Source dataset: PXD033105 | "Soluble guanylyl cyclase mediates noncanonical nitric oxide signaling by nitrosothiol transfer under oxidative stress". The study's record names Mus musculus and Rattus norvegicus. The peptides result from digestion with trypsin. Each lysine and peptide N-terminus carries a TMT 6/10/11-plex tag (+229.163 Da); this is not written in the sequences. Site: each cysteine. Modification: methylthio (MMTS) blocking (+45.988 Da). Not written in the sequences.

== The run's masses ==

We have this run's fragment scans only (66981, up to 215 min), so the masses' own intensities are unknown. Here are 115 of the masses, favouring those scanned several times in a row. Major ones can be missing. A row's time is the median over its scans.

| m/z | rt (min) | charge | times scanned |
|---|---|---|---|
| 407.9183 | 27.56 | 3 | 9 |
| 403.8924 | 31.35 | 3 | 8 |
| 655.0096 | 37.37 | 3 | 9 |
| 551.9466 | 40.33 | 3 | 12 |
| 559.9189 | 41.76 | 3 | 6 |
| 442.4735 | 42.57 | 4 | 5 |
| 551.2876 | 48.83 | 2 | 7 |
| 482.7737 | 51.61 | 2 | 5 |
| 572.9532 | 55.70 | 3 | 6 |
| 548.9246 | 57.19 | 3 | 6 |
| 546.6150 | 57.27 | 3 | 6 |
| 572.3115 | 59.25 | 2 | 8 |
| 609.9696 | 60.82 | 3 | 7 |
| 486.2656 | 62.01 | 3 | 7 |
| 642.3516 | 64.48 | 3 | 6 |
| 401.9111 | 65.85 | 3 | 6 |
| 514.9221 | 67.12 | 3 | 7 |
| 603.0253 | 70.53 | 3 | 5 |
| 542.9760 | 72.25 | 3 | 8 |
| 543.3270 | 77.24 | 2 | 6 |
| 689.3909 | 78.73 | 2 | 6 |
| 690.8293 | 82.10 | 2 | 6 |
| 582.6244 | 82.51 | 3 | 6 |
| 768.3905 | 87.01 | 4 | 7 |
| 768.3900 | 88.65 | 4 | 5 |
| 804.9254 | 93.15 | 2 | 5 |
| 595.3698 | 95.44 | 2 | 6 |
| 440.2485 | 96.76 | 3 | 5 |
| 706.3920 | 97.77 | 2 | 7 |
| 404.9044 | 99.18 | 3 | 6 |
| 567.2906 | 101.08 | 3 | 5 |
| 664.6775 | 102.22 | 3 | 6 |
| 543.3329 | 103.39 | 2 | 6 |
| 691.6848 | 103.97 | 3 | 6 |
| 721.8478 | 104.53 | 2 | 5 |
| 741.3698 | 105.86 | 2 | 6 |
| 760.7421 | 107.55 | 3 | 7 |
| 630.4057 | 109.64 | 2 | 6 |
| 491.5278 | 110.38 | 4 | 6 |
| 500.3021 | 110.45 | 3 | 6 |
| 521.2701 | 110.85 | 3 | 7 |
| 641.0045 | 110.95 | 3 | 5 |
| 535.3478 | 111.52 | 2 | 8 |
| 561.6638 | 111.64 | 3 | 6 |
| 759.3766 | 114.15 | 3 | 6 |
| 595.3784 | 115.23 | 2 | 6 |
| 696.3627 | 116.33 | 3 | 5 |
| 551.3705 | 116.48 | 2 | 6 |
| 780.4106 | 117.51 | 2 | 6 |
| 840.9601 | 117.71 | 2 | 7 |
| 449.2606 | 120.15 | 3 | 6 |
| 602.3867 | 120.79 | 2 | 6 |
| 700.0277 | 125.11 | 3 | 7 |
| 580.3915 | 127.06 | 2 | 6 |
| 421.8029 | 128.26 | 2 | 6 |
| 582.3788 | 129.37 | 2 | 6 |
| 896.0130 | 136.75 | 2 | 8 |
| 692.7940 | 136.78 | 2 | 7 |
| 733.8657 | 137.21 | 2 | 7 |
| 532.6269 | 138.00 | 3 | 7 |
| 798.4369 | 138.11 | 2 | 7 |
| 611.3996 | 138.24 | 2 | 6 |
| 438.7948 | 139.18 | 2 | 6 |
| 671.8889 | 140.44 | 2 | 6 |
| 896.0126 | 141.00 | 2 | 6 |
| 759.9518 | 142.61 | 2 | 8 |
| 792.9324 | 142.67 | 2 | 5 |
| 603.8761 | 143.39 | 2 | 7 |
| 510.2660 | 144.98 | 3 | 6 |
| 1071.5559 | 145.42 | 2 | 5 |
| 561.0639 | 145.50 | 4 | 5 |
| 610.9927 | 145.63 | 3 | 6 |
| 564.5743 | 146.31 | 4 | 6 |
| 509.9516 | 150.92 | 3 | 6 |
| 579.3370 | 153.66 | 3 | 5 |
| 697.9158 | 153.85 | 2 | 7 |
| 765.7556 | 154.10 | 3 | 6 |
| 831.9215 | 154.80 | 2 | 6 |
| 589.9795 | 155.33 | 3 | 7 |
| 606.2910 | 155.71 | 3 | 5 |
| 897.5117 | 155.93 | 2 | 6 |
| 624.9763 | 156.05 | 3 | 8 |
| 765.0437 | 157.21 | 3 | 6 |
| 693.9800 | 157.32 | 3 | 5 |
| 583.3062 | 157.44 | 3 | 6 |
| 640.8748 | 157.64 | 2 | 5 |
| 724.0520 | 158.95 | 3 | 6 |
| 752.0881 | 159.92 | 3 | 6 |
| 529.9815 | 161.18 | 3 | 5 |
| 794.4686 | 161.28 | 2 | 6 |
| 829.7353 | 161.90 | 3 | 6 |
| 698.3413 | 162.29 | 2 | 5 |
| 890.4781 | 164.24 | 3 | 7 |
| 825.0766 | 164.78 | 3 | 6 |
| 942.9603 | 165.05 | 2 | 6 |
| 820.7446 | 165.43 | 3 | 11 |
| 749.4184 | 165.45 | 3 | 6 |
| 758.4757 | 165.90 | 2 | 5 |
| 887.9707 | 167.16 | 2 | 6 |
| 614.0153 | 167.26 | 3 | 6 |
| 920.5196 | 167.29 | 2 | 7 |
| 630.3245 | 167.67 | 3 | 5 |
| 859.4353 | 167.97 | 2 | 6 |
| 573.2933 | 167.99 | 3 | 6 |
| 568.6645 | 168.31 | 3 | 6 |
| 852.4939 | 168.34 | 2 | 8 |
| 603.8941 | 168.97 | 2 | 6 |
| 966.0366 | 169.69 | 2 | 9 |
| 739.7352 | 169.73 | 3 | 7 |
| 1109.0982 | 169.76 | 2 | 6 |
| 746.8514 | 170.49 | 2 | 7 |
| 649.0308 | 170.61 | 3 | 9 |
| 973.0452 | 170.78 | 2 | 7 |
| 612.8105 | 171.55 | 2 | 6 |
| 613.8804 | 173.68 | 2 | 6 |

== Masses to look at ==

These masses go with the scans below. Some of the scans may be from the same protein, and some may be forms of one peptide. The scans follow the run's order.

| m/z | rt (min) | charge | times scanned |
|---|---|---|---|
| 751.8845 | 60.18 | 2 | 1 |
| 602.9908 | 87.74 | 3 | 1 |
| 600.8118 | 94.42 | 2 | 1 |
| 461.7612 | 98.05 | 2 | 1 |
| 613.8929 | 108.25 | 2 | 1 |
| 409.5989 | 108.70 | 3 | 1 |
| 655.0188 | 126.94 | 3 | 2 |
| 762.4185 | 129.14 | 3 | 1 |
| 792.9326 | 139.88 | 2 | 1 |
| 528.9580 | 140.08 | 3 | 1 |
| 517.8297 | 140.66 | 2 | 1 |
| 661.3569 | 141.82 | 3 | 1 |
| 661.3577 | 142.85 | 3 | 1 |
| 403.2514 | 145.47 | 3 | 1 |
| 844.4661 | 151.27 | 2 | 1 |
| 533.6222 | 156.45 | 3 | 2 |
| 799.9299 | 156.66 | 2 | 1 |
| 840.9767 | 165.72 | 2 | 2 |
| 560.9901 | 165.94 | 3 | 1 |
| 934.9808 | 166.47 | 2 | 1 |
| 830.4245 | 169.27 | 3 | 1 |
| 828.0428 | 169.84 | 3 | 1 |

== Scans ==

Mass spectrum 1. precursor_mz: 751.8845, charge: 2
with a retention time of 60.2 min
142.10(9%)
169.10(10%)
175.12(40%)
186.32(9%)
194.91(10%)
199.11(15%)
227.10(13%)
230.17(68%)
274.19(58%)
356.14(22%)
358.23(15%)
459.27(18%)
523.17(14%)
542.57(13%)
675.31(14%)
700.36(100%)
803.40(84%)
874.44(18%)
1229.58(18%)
Annotation: y(1) +R (175.12), y(2) +V (274.19), y(6) (700.36), b(1) +Q (358.23), b(2) +T (459.27), b(5) +TQD (803.40), b(6) +A (874.44), b(9) +PEE (1229.58), internal-AP (169.10), internal-PE-CO (199.11), internal-PE (227.10), internal-PEE (356.14), whole tag (230.17)
Peptide: QTTQDAPEEVR
Certainty: near certain
From: Spliceosome-associated protein CWC15 homolog (Cwc15, Q5BJP2, Rattus norvegicus)

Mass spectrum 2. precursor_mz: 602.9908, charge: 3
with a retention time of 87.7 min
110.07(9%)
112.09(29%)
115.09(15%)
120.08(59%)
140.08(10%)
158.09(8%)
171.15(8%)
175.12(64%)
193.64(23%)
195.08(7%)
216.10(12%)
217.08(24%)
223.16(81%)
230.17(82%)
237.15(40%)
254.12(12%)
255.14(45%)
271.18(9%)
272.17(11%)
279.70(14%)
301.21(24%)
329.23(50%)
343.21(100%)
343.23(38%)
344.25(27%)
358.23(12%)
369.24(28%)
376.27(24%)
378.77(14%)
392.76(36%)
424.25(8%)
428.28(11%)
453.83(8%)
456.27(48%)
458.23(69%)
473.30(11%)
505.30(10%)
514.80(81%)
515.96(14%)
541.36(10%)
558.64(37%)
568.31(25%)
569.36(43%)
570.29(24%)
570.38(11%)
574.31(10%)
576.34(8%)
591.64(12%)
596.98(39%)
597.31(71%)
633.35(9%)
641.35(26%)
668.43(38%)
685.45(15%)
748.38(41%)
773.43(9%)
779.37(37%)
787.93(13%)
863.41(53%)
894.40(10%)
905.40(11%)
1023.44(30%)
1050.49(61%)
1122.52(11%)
Annotation: y(6) (779.37), y(7) +D (894.40), y(8) +E (1023.44), y(9) +V (1122.52), b(1)^2 +R (193.64), b(2) +S (473.30), b(2)^2 (237.15), b(4) +IV (685.45), b(4)^2 (343.23), b(5)^2 +V (392.76), b(7)^2 +ED (514.80), y(2)-H2O (216.10), y(2)-NH3 (217.08), b(2)-NH3 (456.27), b(3)-NH3 (569.36), b(4)-NH3 (668.43), b(9)-NH3^2 (641.35), parent-H2O^3 (596.98), parent-NH3^3 (597.31), immonium R-NH3 (112.09), immonium F (120.08), whole tag (230.17)
Peptide: RSIVVEDNRFQQS
Certainty: near certain
From: Mitochondrial import inner membrane translocase subunit Tim21 (Timm21, Q5U2X7, Rattus norvegicus)

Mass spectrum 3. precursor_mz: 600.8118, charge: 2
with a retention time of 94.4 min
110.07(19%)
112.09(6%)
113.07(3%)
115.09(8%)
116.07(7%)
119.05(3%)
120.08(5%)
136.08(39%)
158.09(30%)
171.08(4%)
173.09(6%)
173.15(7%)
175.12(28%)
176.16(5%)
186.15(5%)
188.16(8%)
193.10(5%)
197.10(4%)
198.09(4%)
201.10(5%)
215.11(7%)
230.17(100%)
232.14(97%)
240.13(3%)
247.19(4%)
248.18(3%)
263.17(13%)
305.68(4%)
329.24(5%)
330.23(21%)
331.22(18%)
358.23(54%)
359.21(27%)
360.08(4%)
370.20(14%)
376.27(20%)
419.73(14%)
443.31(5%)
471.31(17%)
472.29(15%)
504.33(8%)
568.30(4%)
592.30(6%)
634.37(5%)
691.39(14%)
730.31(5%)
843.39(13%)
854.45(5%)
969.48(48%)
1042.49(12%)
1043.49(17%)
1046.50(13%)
Annotation: y(1) +R (175.12), y(2) +G (232.14), y(6) (730.31), y(7) +I (843.39), b(1) +Q (358.23), b(2) +I (471.31), b(3) +Y (634.37), b(4) +G (691.39), b(5) +Y (854.45), b(6) +D (969.48), y(1)-NH3 (158.09), y(2)-NH3 (215.11), a(1) (330.23), a(2) (443.31), parent-NH3^2 (592.30), immonium R-NH3 (112.09), immonium Y (136.08), whole tag (230.17)
Peptide: QIYGYDGR
Certainty: near certain
From: Serine protease 23 (Prss23, Q6AY61, Rattus norvegicus)

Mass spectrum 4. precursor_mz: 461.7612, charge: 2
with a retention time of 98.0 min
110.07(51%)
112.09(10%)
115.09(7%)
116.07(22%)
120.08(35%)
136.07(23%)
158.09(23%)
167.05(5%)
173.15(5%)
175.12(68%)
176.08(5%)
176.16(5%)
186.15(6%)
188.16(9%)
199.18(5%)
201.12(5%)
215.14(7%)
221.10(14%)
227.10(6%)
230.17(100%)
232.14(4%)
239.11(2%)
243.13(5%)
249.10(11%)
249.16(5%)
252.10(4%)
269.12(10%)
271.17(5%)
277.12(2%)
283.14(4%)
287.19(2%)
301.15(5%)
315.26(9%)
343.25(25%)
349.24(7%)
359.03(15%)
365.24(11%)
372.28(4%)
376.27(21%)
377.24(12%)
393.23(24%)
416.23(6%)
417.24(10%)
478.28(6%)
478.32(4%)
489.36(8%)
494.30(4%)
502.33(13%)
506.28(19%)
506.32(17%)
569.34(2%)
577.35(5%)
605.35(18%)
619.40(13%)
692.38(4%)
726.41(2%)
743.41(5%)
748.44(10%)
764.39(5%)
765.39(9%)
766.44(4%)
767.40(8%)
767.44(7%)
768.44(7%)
Annotation: none
Peptide: no reliable match

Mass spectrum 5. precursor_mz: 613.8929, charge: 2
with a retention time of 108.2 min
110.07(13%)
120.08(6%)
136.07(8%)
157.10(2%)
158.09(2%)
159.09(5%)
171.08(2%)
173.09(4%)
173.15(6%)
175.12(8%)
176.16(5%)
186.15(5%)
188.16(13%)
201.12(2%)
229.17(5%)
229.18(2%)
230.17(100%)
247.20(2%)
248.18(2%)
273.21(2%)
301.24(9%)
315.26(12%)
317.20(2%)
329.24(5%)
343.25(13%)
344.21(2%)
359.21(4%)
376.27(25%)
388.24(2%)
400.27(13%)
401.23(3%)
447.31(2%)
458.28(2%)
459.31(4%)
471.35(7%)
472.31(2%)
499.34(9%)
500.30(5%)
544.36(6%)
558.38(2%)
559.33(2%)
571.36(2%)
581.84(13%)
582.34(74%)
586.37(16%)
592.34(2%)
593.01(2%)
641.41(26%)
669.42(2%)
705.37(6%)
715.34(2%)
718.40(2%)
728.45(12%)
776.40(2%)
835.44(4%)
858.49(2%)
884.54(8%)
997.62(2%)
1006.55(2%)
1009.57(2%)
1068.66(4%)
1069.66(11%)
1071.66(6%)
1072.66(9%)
Annotation: y(1) +K (376.27), y(2) +A (447.31), y(3) +P (544.36), y(4) +P (641.41), y(5) +S (728.45), y(7) +GV (884.54), b(1) +I (343.25), b(2) +G (400.27), b(3) +V (499.34), b(4) +S (586.37), a(1) (315.26), a(3) (471.35), a(4) (558.38), whole tag (230.17)
Peptide: IGVSPPAK
Certainty: near certain
From: Serine protease 23 (Prss23, Q6AY61, Rattus norvegicus)

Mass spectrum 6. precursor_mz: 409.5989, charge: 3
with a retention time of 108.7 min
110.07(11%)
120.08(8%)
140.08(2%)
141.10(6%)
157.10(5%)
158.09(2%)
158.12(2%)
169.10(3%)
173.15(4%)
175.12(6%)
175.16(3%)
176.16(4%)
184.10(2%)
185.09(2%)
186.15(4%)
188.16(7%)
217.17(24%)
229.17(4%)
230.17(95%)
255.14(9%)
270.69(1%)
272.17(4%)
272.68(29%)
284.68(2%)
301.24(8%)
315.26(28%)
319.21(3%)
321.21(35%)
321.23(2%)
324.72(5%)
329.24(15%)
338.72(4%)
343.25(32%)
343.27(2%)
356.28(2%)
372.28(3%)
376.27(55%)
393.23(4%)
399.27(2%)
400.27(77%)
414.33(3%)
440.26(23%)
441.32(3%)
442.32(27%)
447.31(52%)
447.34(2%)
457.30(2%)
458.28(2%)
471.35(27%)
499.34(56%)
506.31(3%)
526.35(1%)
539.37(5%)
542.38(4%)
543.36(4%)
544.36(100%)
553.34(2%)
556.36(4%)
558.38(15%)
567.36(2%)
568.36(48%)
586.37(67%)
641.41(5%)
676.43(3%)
Same neutral mass as scan 5, in a different charge state and at about the same time. The peaks in common include scan 5's b(1), b(2), b(3), b(4), y(1), y(2), y(3) and y(4).
Annotation: y(1) +K (376.27), y(2) +A (447.31), y(3) +P (544.36), y(3)^2 (272.68), y(4) +P (641.41), y(4)^2 (321.21), b(1) +I (343.25), b(2) +G (400.27), b(3) +V (499.34), b(4) +S (586.37), y(3)-H2O (526.35), b(4)-H2O (568.36), a(1) (315.26), a(2) (372.28), a(3) (471.35), a(4) (558.38), internal-PA-CO (141.10), internal-GV (157.10), internal-PA (169.10), internal-SP (185.09), whole tag (230.17)
Peptide: IGVSPPAK
Certainty: near certain
From: Serine protease 23 (Prss23, Q6AY61, Rattus norvegicus)

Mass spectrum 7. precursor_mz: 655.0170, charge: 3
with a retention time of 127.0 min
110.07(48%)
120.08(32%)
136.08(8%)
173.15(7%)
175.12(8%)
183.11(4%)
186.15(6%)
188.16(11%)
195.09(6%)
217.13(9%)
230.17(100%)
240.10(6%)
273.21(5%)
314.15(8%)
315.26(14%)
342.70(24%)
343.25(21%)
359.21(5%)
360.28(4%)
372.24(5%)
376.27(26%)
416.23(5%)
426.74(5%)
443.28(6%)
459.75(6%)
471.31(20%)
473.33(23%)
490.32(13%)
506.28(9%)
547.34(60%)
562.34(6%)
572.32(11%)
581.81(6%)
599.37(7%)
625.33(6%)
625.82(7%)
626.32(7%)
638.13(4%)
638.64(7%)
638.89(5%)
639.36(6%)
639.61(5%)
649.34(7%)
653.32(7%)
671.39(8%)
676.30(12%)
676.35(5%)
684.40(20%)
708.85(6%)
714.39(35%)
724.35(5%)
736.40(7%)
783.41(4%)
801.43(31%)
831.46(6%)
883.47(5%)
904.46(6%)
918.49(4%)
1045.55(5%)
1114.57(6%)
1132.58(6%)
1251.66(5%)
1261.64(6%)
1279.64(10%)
Annotation: y(1) +K (376.27), y(2) +N (490.32), y(3) +G (547.34), y(4) +H (684.40), y(4)^2 (342.70), y(5) +F (831.46), y(5)^2 (416.23), y(6) +S (918.49), y(6)^2 (459.75), y(8)^2 +PF (581.81), y(9)^2 +S (625.33), b(1) +L (343.25), b(2) +Q (471.31), b(3) +Q (599.37), b(4) +D (714.39), b(5) +S (801.43), b(7) +PF (1045.55), b(8) +S (1132.58), b(9) +F (1279.64), b(10)^2 +H (708.85), b(5)-H2O (783.41), b(8)-H2O (1114.57), b(9)-H2O (1261.64), a(1) (315.26), a(9) (1251.66), parent-NH3^3 (649.34), internal-HG (195.09), immonium H (110.07), immonium F (120.08), whole tag (230.17), y(9)^2 isotope (625.82)
Peptide: LQQDSPFSFHGNK
Certainty: near certain
From: Nuclear pore complex protein Nup50 (Nup50, O08587, Rattus norvegicus)

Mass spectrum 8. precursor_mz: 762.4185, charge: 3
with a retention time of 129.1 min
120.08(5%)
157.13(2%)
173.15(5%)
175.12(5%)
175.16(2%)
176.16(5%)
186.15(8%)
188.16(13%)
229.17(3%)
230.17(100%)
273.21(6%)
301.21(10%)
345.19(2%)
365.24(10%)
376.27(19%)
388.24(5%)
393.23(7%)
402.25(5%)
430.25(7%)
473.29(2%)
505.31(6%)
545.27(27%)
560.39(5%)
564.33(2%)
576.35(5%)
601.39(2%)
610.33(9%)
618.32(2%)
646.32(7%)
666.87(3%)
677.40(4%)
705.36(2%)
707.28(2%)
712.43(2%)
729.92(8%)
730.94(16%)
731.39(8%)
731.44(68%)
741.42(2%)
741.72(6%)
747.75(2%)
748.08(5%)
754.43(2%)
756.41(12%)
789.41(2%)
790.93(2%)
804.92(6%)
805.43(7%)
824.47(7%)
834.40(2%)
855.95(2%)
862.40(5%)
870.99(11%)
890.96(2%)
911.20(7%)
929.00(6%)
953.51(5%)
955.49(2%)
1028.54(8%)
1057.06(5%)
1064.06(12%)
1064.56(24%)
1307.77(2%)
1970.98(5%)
Annotation: y(1) +K (376.27), y(2) +E (505.31), y(3) +A (576.35), y(4) +T (677.40), y(5) +F (824.47), y(6) +E (953.51), y(8)^2 +KL (712.43), y(11)^2 +TSE (870.99), b(1) +A (301.21), b(2) +E (430.25), b(3) +D (545.27), b(4) +T (646.32), b(6) +SE (862.40), b(7)^2 +K (610.33), b(8)^2 +L (666.87), b(9)^2 +E (731.39), b(10)^2 +F (804.92), b(12)^2 +TA (890.96), b(13)^2 +E (955.49), a(1) (273.21), a(2) (402.25), a(4) (618.32), a(6) (834.40), parent-H2O^3 (756.41), immonium F (120.08), whole tag (230.17), b(10)^2 isotope (805.43)
Peptide: AEDTSEKLEFTAEK
Certainty: near certain
From: Nuclear pore complex protein Nup50 (Nup50, O08587, Rattus norvegicus)

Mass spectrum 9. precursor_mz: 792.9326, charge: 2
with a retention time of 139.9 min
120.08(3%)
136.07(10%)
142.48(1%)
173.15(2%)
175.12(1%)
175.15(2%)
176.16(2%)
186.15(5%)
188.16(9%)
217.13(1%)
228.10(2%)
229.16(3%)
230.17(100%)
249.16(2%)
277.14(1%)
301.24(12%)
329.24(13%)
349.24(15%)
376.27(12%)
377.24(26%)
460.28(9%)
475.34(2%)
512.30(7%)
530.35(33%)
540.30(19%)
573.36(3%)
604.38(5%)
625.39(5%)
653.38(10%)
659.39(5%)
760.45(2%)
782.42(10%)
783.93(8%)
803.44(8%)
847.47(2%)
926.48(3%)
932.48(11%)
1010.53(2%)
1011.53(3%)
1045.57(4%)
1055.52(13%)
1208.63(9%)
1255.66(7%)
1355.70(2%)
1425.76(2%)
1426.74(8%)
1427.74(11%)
Annotation: y(1) +K (376.27), y(3) +PG (530.35), y(4) +E (659.39), y(6) +GS (803.44), y(7) +E (932.48), y(8) +I (1045.57), y(9) +Y (1208.63), b(1) +F (377.24), b(2) +Y (540.30), b(3) +I (653.38), b(4) +E (782.42), b(6) +GS (926.48), b(7) +E (1055.52), a(1) (349.24), a(2) (512.30), a(3) (625.39), parent-H2O^2 (783.93), immonium F (120.08), immonium Y (136.07), whole tag (230.17)
Peptide: FYIEGSEPGK
Certainty: near certain
From: Mitochondrial import inner membrane translocase subunit Tim21 (Timm21, Q5U2X7, Rattus norvegicus)
Apparently also in the isolation window: VMIYQDEVK (2+), giving b(2) (460.28), y(2) (475.34), b(3) (573.36), y(3) (604.38), y(5) (847.47), y(6) (1010.53)

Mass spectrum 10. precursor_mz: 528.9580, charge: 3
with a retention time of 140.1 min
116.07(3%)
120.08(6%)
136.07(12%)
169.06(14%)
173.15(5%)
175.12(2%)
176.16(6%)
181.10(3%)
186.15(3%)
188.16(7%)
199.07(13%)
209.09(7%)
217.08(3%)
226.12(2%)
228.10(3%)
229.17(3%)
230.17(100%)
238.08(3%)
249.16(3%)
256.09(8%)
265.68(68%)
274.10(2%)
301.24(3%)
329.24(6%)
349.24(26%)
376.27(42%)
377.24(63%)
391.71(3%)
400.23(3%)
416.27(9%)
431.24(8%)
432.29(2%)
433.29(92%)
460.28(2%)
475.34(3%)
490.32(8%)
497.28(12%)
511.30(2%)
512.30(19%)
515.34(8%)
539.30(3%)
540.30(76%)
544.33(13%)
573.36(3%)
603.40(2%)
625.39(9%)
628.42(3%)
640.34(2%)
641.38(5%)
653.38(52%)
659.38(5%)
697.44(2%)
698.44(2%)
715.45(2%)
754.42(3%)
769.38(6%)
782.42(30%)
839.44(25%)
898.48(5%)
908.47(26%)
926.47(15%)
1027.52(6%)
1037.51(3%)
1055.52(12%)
The same neutral mass as scan 9, at another charge and at about the same time. Recurring here: scan 9's b(1), b(2), b(3), b(4), b(6), b(7), y(1) and y(4).
Annotation: y(1) +K (376.27), y(2) +G (433.29), y(3)^2 +P (265.68), y(4) +E (659.38), b(1) +F (377.24), b(2) +Y (540.30), b(3) +I (653.38), b(4) +E (782.42), b(5) +G (839.44), b(6) +S (926.47), b(7) +E (1055.52), y(2)-NH3 (416.27), y(4)-H2O (641.38), b(6)-H2O (908.47), b(7)-H2O (1037.51), a(1) (349.24), a(2) (512.30), a(3) (625.39), a(6) (898.48), a(7) (1027.52), internal-SE-H2O (199.07), internal-SE (217.08), internal-EGS-H2O (256.09), internal-EGS (274.10), immonium F (120.08), immonium Y (136.07), whole tag (230.17)
Peptide: FYIEGSEPGK
Certainty: near certain
From: Mitochondrial import inner membrane translocase subunit Tim21 (Timm21, Q5U2X7, Rattus norvegicus)

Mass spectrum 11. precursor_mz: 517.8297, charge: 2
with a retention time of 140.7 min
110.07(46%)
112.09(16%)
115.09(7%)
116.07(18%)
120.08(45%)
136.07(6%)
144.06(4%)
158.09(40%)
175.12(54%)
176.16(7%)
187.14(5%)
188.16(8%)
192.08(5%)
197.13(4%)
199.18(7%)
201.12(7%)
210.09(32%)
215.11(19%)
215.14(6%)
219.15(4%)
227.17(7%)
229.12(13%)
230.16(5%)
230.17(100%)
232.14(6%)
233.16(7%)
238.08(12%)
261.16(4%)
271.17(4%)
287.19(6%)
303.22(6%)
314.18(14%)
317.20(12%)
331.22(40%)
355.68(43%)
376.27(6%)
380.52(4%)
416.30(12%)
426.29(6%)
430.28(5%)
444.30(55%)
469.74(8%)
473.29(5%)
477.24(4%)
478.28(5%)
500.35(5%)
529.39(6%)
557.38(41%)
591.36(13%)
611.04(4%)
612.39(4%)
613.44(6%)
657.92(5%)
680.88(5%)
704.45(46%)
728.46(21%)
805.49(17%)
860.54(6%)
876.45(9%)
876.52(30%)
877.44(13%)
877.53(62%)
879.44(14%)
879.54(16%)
Annotation: y(1) +R (175.12), y(2) +G (232.14), y(4) +FV (478.28), y(5) +L (591.36), b(1) +T (331.22), b(2) +I (444.30), b(3) +L (557.38), b(4) +F (704.45), b(6) +VG (860.54), y(1)-NH3 (158.09), y(2)-NH3 (215.11), y(3)-NH3 (314.18), b(2)-H2O (426.29), a(1) (303.22), a(2) (416.30), a(3) (529.39), immonium R-NH3 (112.09), immonium F (120.08), whole tag (230.17)
Peptide: TILFVGR
Certainty: near certain
From: Plasminogen activator inhibitor 2 type A (Serpinb2, P29524, Rattus norvegicus)

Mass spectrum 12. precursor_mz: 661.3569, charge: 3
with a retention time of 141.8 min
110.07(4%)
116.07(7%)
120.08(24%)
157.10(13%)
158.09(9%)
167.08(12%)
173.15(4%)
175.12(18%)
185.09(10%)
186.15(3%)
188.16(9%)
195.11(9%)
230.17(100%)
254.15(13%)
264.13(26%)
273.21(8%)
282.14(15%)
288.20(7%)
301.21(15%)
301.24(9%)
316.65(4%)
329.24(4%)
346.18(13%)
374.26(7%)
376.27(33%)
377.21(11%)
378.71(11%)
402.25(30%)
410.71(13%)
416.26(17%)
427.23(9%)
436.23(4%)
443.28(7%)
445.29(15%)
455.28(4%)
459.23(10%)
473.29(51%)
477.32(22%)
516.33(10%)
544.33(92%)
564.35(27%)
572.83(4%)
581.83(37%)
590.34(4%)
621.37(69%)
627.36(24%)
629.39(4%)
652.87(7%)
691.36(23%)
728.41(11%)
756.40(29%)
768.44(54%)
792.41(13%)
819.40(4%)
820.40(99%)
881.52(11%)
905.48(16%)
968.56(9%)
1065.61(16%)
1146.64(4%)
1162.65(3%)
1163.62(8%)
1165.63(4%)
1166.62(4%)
Annotation: y(1) +K (376.27), y(2) +T (477.32), y(3) +S (564.35), y(4) +G (621.37), y(5) +F (768.44), y(6) +L (881.52), y(7) +S (968.56), y(8) +P (1065.61), y(9) +P (1162.65), y(9)^2 (581.83), b(1) +A (301.21), b(2) +T (402.25), b(3) +A (473.29), b(4) +A (544.33), b(5) +M[+15.9949] (691.36), b(6) +E (820.40), y(9)-H2O^2 (572.83), b(3)-H2O (455.28), b(5)-CH4SO (627.36), b(6)-CH4SO (756.40), a(1) (273.21), a(2) (374.26), a(3) (445.29), a(4) (516.33), a(6) (792.41), internal-PS-CO (157.10), internal-PS-H2O (167.08), internal-PS (185.09), internal-PP (195.11), internal-PPS-H2O (264.13), internal-PPS (282.14), immonium F (120.08), whole tag (230.17)
Peptide: ATAAM[+15.9949]EPPSLFGSTK
Certainty: near certain
From: Nuclear pore complex protein Nup50 (Nup50, O08587, Rattus norvegicus)

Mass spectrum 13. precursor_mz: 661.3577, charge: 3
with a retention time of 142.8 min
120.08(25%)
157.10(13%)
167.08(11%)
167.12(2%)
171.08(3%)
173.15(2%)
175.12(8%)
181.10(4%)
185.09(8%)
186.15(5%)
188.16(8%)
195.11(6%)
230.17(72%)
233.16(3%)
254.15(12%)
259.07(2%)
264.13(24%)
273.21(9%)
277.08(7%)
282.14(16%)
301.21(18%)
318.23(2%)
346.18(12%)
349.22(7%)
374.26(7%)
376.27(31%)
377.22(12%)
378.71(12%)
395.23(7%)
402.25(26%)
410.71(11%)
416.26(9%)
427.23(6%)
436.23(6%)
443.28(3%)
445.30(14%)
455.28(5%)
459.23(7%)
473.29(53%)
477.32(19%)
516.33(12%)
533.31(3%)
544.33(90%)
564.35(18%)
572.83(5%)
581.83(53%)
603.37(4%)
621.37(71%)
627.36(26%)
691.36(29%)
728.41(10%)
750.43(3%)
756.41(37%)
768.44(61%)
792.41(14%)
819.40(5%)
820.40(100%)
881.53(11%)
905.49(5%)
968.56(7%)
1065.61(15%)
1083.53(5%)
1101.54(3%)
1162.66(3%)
The same precursor as scan 12. Shared peaks include scan 12's y(3), y(4), y(5), y(6), y(7), y(8), y(9) and y(9)^2.
Annotation: y(1) +K (376.27), y(2) +T (477.32), y(3) +S (564.35), y(4) +G (621.37), y(5) +F (768.44), y(6) +L (881.53), y(7) +S (968.56), y(8) +P (1065.61), y(8)^2 (533.31), y(9) +P (1162.66), y(9)^2 (581.83), b(1) +A (301.21), b(2) +T (402.25), b(3) +A (473.29), b(4) +A (544.33), b(5) +M[+15.9949] (691.36), b(6) +E (820.40), b(9) +PPS (1101.54), y(4)-H2O (603.37), y(5)-H2O (750.43), y(9)-H2O^2 (572.83), b(3)-H2O (455.28), b(5)-CH4SO (627.36), b(6)-CH4SO (756.41), b(9)-H2O (1083.53), a(1) (273.21), a(2) (374.26), a(3) (445.30), a(4) (516.33), a(6) (792.41), internal-PS-CO (157.10), internal-PS-H2O (167.08), internal-PP-CO (167.12), internal-PS (185.09), internal-PP (195.11), internal-M[+15.9949]E-H2O (259.07), internal-PPS-H2O (264.13), internal-M[+15.9949]E (277.08), internal-PPS (282.14), internal-PPSL (395.23), immonium F (120.08), whole tag (230.17)
Peptide: ATAAM[+15.9949]EPPSLFGSTK
Certainty: near certain
From: Nuclear pore complex protein Nup50 (Nup50, O08587, Rattus norvegicus)

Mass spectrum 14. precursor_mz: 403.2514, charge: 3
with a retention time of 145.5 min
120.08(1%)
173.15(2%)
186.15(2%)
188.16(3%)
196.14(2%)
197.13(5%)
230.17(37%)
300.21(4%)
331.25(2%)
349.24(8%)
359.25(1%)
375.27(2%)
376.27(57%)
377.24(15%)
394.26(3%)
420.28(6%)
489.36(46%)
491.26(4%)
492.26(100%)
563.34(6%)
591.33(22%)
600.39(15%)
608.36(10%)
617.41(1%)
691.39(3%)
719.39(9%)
Annotation: none
Peptide: unidentified

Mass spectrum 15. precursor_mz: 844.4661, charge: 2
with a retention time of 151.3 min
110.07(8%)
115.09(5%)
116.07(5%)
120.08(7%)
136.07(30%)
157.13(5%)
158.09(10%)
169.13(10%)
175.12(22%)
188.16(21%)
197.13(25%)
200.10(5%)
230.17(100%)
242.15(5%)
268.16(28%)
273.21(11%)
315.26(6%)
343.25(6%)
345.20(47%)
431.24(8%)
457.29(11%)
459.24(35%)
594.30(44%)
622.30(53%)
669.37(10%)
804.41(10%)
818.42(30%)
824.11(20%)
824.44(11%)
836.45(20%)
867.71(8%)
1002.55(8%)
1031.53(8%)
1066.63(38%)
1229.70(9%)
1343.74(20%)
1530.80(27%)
Annotation: y(1) +R (175.12), y(10) (1066.63), y(11) +Y (1229.70), y(12) +N (1343.74), b(1) +D (345.20), b(2) +N (459.24), b(3) +Y (622.30), b(5) +PV (818.42), b(7) +AI (1002.55), y(1)-NH3 (158.09), a(2) (431.24), a(3) (594.30), internal-PV-CO (169.13), internal-PV (197.13), internal-QA (200.10), internal-LQ (242.15), internal-PVA (268.16), immonium Y (136.07), whole tag (230.17)
Peptide: DNYPVAILQAQAR
Certainty: near certain
From: Plasminogen activator inhibitor 2 type A (Serpinb2, P29524, Rattus norvegicus)

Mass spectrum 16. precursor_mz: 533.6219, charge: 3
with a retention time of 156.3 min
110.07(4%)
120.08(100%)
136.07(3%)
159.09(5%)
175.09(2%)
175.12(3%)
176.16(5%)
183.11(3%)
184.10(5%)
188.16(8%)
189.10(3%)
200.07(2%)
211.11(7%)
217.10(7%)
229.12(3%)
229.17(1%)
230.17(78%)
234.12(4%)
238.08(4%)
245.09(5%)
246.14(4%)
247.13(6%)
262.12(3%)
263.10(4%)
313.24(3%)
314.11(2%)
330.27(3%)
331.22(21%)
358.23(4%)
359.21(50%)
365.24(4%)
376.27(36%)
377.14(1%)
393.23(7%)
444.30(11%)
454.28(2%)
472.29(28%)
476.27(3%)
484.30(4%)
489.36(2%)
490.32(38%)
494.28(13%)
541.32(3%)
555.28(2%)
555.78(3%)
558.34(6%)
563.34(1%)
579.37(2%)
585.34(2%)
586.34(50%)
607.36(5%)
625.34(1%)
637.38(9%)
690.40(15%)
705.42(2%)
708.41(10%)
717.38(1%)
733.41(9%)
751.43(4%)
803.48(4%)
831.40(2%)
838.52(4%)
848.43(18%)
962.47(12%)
Annotation: y(1) +K (376.27), y(2) +N (490.32), y(3) +F (637.38), y(4) +N (751.43), b(1) +E (359.21), b(2) +I (472.29), b(3) +N (586.34), b(4) +F (733.41), b(5) +D (848.43), b(6) +N (962.47), y(7)-H2O^2 (555.28), b(2)-H2O (454.28), b(5)-NH3 (831.40), a(1) (331.22), a(2) (444.30), a(3) (558.34), internal-NF-CO (234.12), internal-NF (262.12), internal-FD (263.10), internal-NFD (377.14), immonium F (120.08), whole tag (230.17)
Peptide: EINFDNFNK
Certainty: near certain
From: Plasminogen activator inhibitor 2 type A (Serpinb2, P29524, Rattus norvegicus)

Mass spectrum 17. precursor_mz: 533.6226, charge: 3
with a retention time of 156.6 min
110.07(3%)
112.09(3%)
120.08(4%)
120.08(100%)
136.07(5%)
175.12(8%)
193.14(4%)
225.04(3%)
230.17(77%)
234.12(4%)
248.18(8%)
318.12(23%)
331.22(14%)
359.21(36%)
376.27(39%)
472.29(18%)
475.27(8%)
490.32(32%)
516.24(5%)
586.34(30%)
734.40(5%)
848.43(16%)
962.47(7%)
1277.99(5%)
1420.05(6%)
Same precursor as scan 16 and at about the same time. The peaks in common include that scan's b(1), b(2), b(3), b(5), b(6), y(1) and y(2).
Annotation: y(1) +K (376.27), y(2) +N (490.32), b(1) +E (359.21), b(2) +I (472.29), b(3) +N (586.34), b(5) +FD (848.43), b(6) +N (962.47), y(4)-NH3 (734.40), a(1) (331.22), immonium F (120.08), whole tag (230.17)
Peptide: EINFDNFNK
Certainty: near certain
From: Plasminogen activator inhibitor 2 type A (Serpinb2, P29524, Rattus norvegicus)

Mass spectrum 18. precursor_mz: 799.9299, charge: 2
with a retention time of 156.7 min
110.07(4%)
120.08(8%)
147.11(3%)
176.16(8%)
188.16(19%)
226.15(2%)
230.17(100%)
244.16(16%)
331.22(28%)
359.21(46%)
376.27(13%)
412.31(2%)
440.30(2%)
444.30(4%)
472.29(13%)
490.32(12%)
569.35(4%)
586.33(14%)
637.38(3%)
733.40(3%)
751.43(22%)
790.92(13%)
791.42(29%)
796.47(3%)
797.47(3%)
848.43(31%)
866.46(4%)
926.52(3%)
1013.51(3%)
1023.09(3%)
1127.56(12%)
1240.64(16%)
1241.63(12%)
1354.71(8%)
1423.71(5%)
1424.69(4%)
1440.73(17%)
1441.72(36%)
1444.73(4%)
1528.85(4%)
The same neutral mass as scan 17, at another charge and at about the same time. Recurring here: scan 17's b(1), b(2), b(3), b(5), y(1) and y(2).
Annotation: y(1) +K (376.27), y(2) +N (490.32), y(3) +F (637.38), y(4) +N (751.43), y(5) +D (866.46), y(6) +F (1013.51), y(7) +N (1127.56), y(8) +I (1240.64), b(1) +E (359.21), b(2) +I (472.29), b(3) +N (586.33), b(4) +F (733.40), b(5) +D (848.43), a(1) (331.22), a(2) (444.30), parent-H2O^2 (790.92), parent-NH3^2 (791.42), immonium F (120.08), whole tag (230.17)
Peptide: EINFDNFNK
Certainty: near certain
From: Plasminogen activator inhibitor 2 type A (Serpinb2, P29524, Rattus norvegicus)

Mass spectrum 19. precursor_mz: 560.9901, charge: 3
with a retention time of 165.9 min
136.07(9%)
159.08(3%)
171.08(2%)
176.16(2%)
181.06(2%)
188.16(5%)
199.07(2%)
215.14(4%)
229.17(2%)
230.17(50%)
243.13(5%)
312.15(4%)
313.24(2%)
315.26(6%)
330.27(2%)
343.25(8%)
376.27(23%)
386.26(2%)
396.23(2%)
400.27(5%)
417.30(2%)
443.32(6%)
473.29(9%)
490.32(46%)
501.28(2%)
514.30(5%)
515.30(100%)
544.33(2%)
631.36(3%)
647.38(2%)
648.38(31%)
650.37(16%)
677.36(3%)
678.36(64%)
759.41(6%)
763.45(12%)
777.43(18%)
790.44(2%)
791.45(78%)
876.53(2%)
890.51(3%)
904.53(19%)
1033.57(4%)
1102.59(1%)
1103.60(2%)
Annotation: y(1) +K (376.27), y(2) +N (490.32), y(4) +SA (648.38), y(5) +E (777.43), y(6) +L (890.51), b(1) +L (343.25), b(2) +G (400.27), b(3) +D (515.30), b(4) +Y (678.36), b(5) +L (791.45), b(6) +L (904.53), b(7) +E (1033.57), y(2)-NH3 (473.29), y(3)-NH3 (544.33), y(4)-NH3 (631.36), y(5)-H2O (759.41), b(8)-H2O (1102.59), a(1) (315.26), a(4) (650.37), a(5) (763.45), a(6) (876.53), internal-SA (159.08), internal-LE-CO (215.14), internal-LE (243.13), immonium Y (136.07), whole tag (230.17)
Peptide: LGDYLLESANK
Certainty: near certain
From: Plasminogen activator inhibitor 2 type A (Serpinb2, P29524, Rattus norvegicus)

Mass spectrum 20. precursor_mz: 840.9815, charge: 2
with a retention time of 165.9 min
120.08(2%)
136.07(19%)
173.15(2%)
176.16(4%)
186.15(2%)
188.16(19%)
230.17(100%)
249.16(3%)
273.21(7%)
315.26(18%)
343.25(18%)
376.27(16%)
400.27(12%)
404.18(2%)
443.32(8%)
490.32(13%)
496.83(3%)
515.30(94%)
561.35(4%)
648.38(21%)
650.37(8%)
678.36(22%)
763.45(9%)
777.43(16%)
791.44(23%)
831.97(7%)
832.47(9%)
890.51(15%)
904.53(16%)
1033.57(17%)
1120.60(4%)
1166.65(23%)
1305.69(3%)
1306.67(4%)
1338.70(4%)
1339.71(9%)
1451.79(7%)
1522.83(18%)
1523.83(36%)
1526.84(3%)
The same neutral mass as scan 19, in a different charge state and at about the same time. The peaks in common include that scan's b(5), b(6), b(7), y(1), y(2), y(4), y(5) and y(6).
Annotation: y(1) +K (376.27), y(2) +N (490.32), y(3) +A (561.35), y(4) +S (648.38), y(5) +E (777.43), y(6) +L (890.51), y(8) +YL (1166.65), y(10) +GD (1338.70), b(1) +L (343.25), b(2) +G (400.27), b(3) +D (515.30), b(4) +Y (678.36), b(5) +L (791.44), b(6) +L (904.53), b(7) +E (1033.57), b(8) +S (1120.60), b(10) +AN (1305.69), a(1) (315.26), a(4) (650.37), a(5) (763.45), parent-H2O^2 (831.97), parent-NH3^2 (832.47), immonium Y (136.07), whole tag (230.17)
Peptide: LGDYLLESANK
Certainty: near certain
From: Plasminogen activator inhibitor 2 type A (Serpinb2, P29524, Rattus norvegicus)

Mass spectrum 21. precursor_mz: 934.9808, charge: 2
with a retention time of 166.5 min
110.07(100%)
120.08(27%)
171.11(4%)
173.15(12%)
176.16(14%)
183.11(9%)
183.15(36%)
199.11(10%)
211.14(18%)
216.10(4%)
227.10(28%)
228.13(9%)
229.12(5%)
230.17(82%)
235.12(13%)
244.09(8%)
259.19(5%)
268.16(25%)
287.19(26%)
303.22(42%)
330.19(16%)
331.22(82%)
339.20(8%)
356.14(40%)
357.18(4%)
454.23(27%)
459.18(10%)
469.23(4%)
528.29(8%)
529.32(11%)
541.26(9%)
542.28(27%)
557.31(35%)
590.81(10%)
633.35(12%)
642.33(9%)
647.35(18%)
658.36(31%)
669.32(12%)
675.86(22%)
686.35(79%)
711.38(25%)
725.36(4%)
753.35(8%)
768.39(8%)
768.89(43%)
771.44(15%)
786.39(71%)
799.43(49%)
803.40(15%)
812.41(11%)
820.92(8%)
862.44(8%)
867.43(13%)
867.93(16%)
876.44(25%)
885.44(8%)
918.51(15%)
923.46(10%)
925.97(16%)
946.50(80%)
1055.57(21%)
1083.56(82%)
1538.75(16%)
Annotation: y(8) (786.39), y(9) +H (923.46), y(14) (1538.75), b(1) +T (331.22), b(3) +PE (557.31), b(4) +E (686.35), b(5) +L (799.43), b(6) +F (946.50), b(7) +H (1083.56), b(7)^2 (542.28), b(8)^2 +P (590.81), b(9)^2 +L (647.35), b(10)^2 +G (675.86), b(11)^2 +A (711.38), b(12)^2 +D (768.89), b(13)^2 +S (812.41), b(14)^2 +Q (876.44), y(2)-H2O (228.13), y(2)-NH3 (229.12), y(8)-H2O (768.39), b(13)-H2O^2 (803.40), b(14)-H2O^2 (867.43), a(1) (303.22), a(3) (529.32), a(4) (658.36), a(5) (771.44), a(6) (918.51), a(7) (1055.57), parent-H2O^2 (925.97), internal-LG (171.11), internal-PL-CO (183.15), internal-PE-CO (199.11), internal-PL (211.14), internal-SQ (216.10), internal-PE (227.10), internal-HP (235.12), internal-GAD (244.09), internal-PLG (268.16), internal-PLGA (339.20), internal-PEE (356.14), internal-LGAD (357.18), internal-PLGAD (454.23), internal-PEEL (469.23), internal-PLGADS (541.26), internal-PEELFH (753.35), immonium H (110.07), immonium F (120.08), whole tag (230.17), b(14)-H2O^2 isotope (867.93)
Peptide: TPEELFHPLGADSQV
Certainty: near certain
From: Solute carrier family 2, facilitated glucose transporter member 1 (Slc2a1, P11167, Rattus norvegicus)

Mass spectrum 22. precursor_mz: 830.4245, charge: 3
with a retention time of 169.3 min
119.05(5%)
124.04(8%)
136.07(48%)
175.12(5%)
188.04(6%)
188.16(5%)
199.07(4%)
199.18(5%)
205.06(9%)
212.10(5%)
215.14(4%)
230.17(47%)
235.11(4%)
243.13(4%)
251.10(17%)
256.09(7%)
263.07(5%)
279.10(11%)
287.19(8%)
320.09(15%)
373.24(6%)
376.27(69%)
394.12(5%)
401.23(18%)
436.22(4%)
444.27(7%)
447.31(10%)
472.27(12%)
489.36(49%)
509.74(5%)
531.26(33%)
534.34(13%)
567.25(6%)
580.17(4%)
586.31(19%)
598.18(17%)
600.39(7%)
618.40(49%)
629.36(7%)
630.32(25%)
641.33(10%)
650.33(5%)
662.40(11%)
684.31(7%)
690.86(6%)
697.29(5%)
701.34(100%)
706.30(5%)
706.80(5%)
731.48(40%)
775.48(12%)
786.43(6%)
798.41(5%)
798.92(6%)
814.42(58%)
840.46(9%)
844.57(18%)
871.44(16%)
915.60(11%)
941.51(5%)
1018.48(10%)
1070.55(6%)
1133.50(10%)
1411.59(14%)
Annotation: y(1) +K (376.27), y(2) +L (489.36), y(3) +E (618.40), y(4) +L (731.48), y(5) +L (844.57), y(6) +A (915.60), b(1) +G (287.19), b(2) +N (401.23), b(3) +A (472.27), b(4) +N (586.31), b(5) +D (701.34), b(6) +I (814.42), b(7) +G (871.44), b(8) +M[+15.9949] (1018.48), b(9) +D (1133.50), b(11) +YD (1411.59), y(3)-H2O (600.39), b(5)-NH3 (684.31), a(2) (373.24), a(3) (444.27), a(6) (786.43), internal-GM[+15.9949] (205.06), internal-LE-CO (215.14), internal-YA (235.11), internal-LE (243.13), internal-DY-CO (251.10), internal-M[+15.9949]D (263.07), internal-DY (279.10), internal-GM[+15.9949]D (320.09), internal-DYD (394.12), immonium Y (136.07), whole tag (230.17)
Peptide: GNANDIGM[+15.9949]DYDYALLELK
Certainty: near certain
From: Serine protease 23 (Prss23, Q6AY61, Rattus norvegicus)

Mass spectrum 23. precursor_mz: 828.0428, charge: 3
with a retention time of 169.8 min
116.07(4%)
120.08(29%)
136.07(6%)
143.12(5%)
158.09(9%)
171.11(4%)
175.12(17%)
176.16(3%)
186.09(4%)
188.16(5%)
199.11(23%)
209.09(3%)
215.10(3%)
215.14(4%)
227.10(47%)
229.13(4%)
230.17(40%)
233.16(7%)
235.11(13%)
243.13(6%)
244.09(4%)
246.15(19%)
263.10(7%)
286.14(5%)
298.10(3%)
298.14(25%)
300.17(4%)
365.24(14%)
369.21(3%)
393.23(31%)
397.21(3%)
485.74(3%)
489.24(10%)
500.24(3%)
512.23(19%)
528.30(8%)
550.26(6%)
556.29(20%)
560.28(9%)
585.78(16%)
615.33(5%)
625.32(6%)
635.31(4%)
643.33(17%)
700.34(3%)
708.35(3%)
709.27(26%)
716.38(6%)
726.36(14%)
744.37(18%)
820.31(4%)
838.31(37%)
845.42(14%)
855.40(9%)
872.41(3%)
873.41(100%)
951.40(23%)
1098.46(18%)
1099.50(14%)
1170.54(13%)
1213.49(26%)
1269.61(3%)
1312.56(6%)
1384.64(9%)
Annotation: y(1) +R (175.12), y(2) +A (246.15), y(4) +NE (489.24), y(5) +A (560.28), y(6) +C (709.27), y(7) +E (838.31), y(8) +L (951.40), y(9) +F (1098.46), y(10) +D (1213.49), y(11) +V (1312.56), b(1) +Y (393.23), b(2) +Y (556.29), b(3) +S (643.33), b(4) +T (744.37), b(5) +E (873.41), b(7) +PE (1099.50), b(8) +A (1170.54), b(9) +V (1269.61), b(10) +D (1384.64), y(1)-NH3 (158.09), y(2)-NH3 (229.13), y(7)-H2O (820.31), b(3)-H2O (625.32), b(4)-H2O (726.36), b(5)-H2O (855.40), a(1) (365.24), a(2) (528.30), a(3) (615.33), a(4) (716.38), a(5) (845.42), internal-AV-CO (143.12), internal-AV (171.11), internal-AN (186.09), internal-EP-CO (199.11), internal-EP-H2O (209.09), internal-VD (215.10), internal-LE-CO (215.14), internal-EP (227.10), internal-DF-CO (235.11), internal-LE (243.13), internal-NE (244.09), internal-DF (263.10), internal-AVD (286.14), internal-PEA (298.14), internal-PEAV (397.21), internal-PEAVD (512.23), immonium F (120.08), immonium Y (136.07), whole tag (230.17)
Peptide: YYSTEPEAVDFLECANEAR
Certainty: very likely
From: Plasminogen activator inhibitor 2 type A (Serpinb2, P29524, Rattus norvegicus)

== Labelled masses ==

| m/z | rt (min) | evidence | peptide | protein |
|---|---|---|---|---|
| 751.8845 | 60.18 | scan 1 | QTTQDAPEEVR | Cwc15 |
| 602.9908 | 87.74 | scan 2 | RSIVVEDNRFQQS | Timm21 |
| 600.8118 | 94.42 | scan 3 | QIYGYDGR | Prss23 |
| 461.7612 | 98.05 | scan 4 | no label | - |
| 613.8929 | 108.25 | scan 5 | IGVSPPAK | Prss23 |
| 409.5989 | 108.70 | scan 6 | IGVSPPAK | Prss23 |
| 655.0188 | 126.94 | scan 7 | LQQDSPFSFHGNK | Nup50 |
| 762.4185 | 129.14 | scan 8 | AEDTSEKLEFTAEK | Nup50 |
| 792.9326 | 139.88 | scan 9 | FYIEGSEPGK | Timm21 |
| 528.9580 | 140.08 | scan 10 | FYIEGSEPGK | Timm21 |
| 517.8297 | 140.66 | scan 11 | TILFVGR | Serpinb2 |
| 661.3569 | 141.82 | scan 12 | ATAAM[+15.9949]EPPSLFGSTK | Nup50 |
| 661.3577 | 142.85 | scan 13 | ATAAM[+15.9949]EPPSLFGSTK | Nup50 |
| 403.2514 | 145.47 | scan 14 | no label | - |
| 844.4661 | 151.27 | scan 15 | DNYPVAILQAQAR | Serpinb2 |
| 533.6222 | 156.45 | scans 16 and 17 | EINFDNFNK | Serpinb2 |
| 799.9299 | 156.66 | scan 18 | EINFDNFNK | Serpinb2 |
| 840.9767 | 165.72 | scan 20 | LGDYLLESANK | Serpinb2 |
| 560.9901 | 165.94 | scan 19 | LGDYLLESANK | Serpinb2 |
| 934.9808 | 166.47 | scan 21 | TPEELFHPLGADSQV | Slc2a1 |
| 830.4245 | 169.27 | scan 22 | GNANDIGM[+15.9949]DYDYALLELK | Prss23 |
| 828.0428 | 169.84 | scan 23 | YYSTEPEAVDFLECANEAR | Serpinb2 |

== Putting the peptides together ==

- Scans 2, 9 and 10: 2 peptides of Mitochondrial import inner membrane translocase subunit Tim21 (Timm21, Q5U2X7, Rattus norvegicus). These scans cover residues 194-203 and 233-245 of its 245 residues.
- Scans 3, 5, 6 and 22: 3 peptides of Serine protease 23 (Prss23, Q6AY61, Rattus norvegicus). These scans cover residues 129-136, 236-253 and 263-270 of its 383 residues.
- Scans 7, 8, 12 and 13: 3 peptides of Nuclear pore complex protein Nup50 (Nup50, O08587, Rattus norvegicus). These scans cover residues 216-257 of its 467 residues.
- Scans 11, 15, 16, 17, 18, 19, 20 and 23: 5 peptides of Plasminogen activator inhibitor 2 type A (Serpinb2, P29524, Rattus norvegicus). These scans cover residues 88-100, 119-129, 149-167, 286-294 and 406-412 of its 416 residues.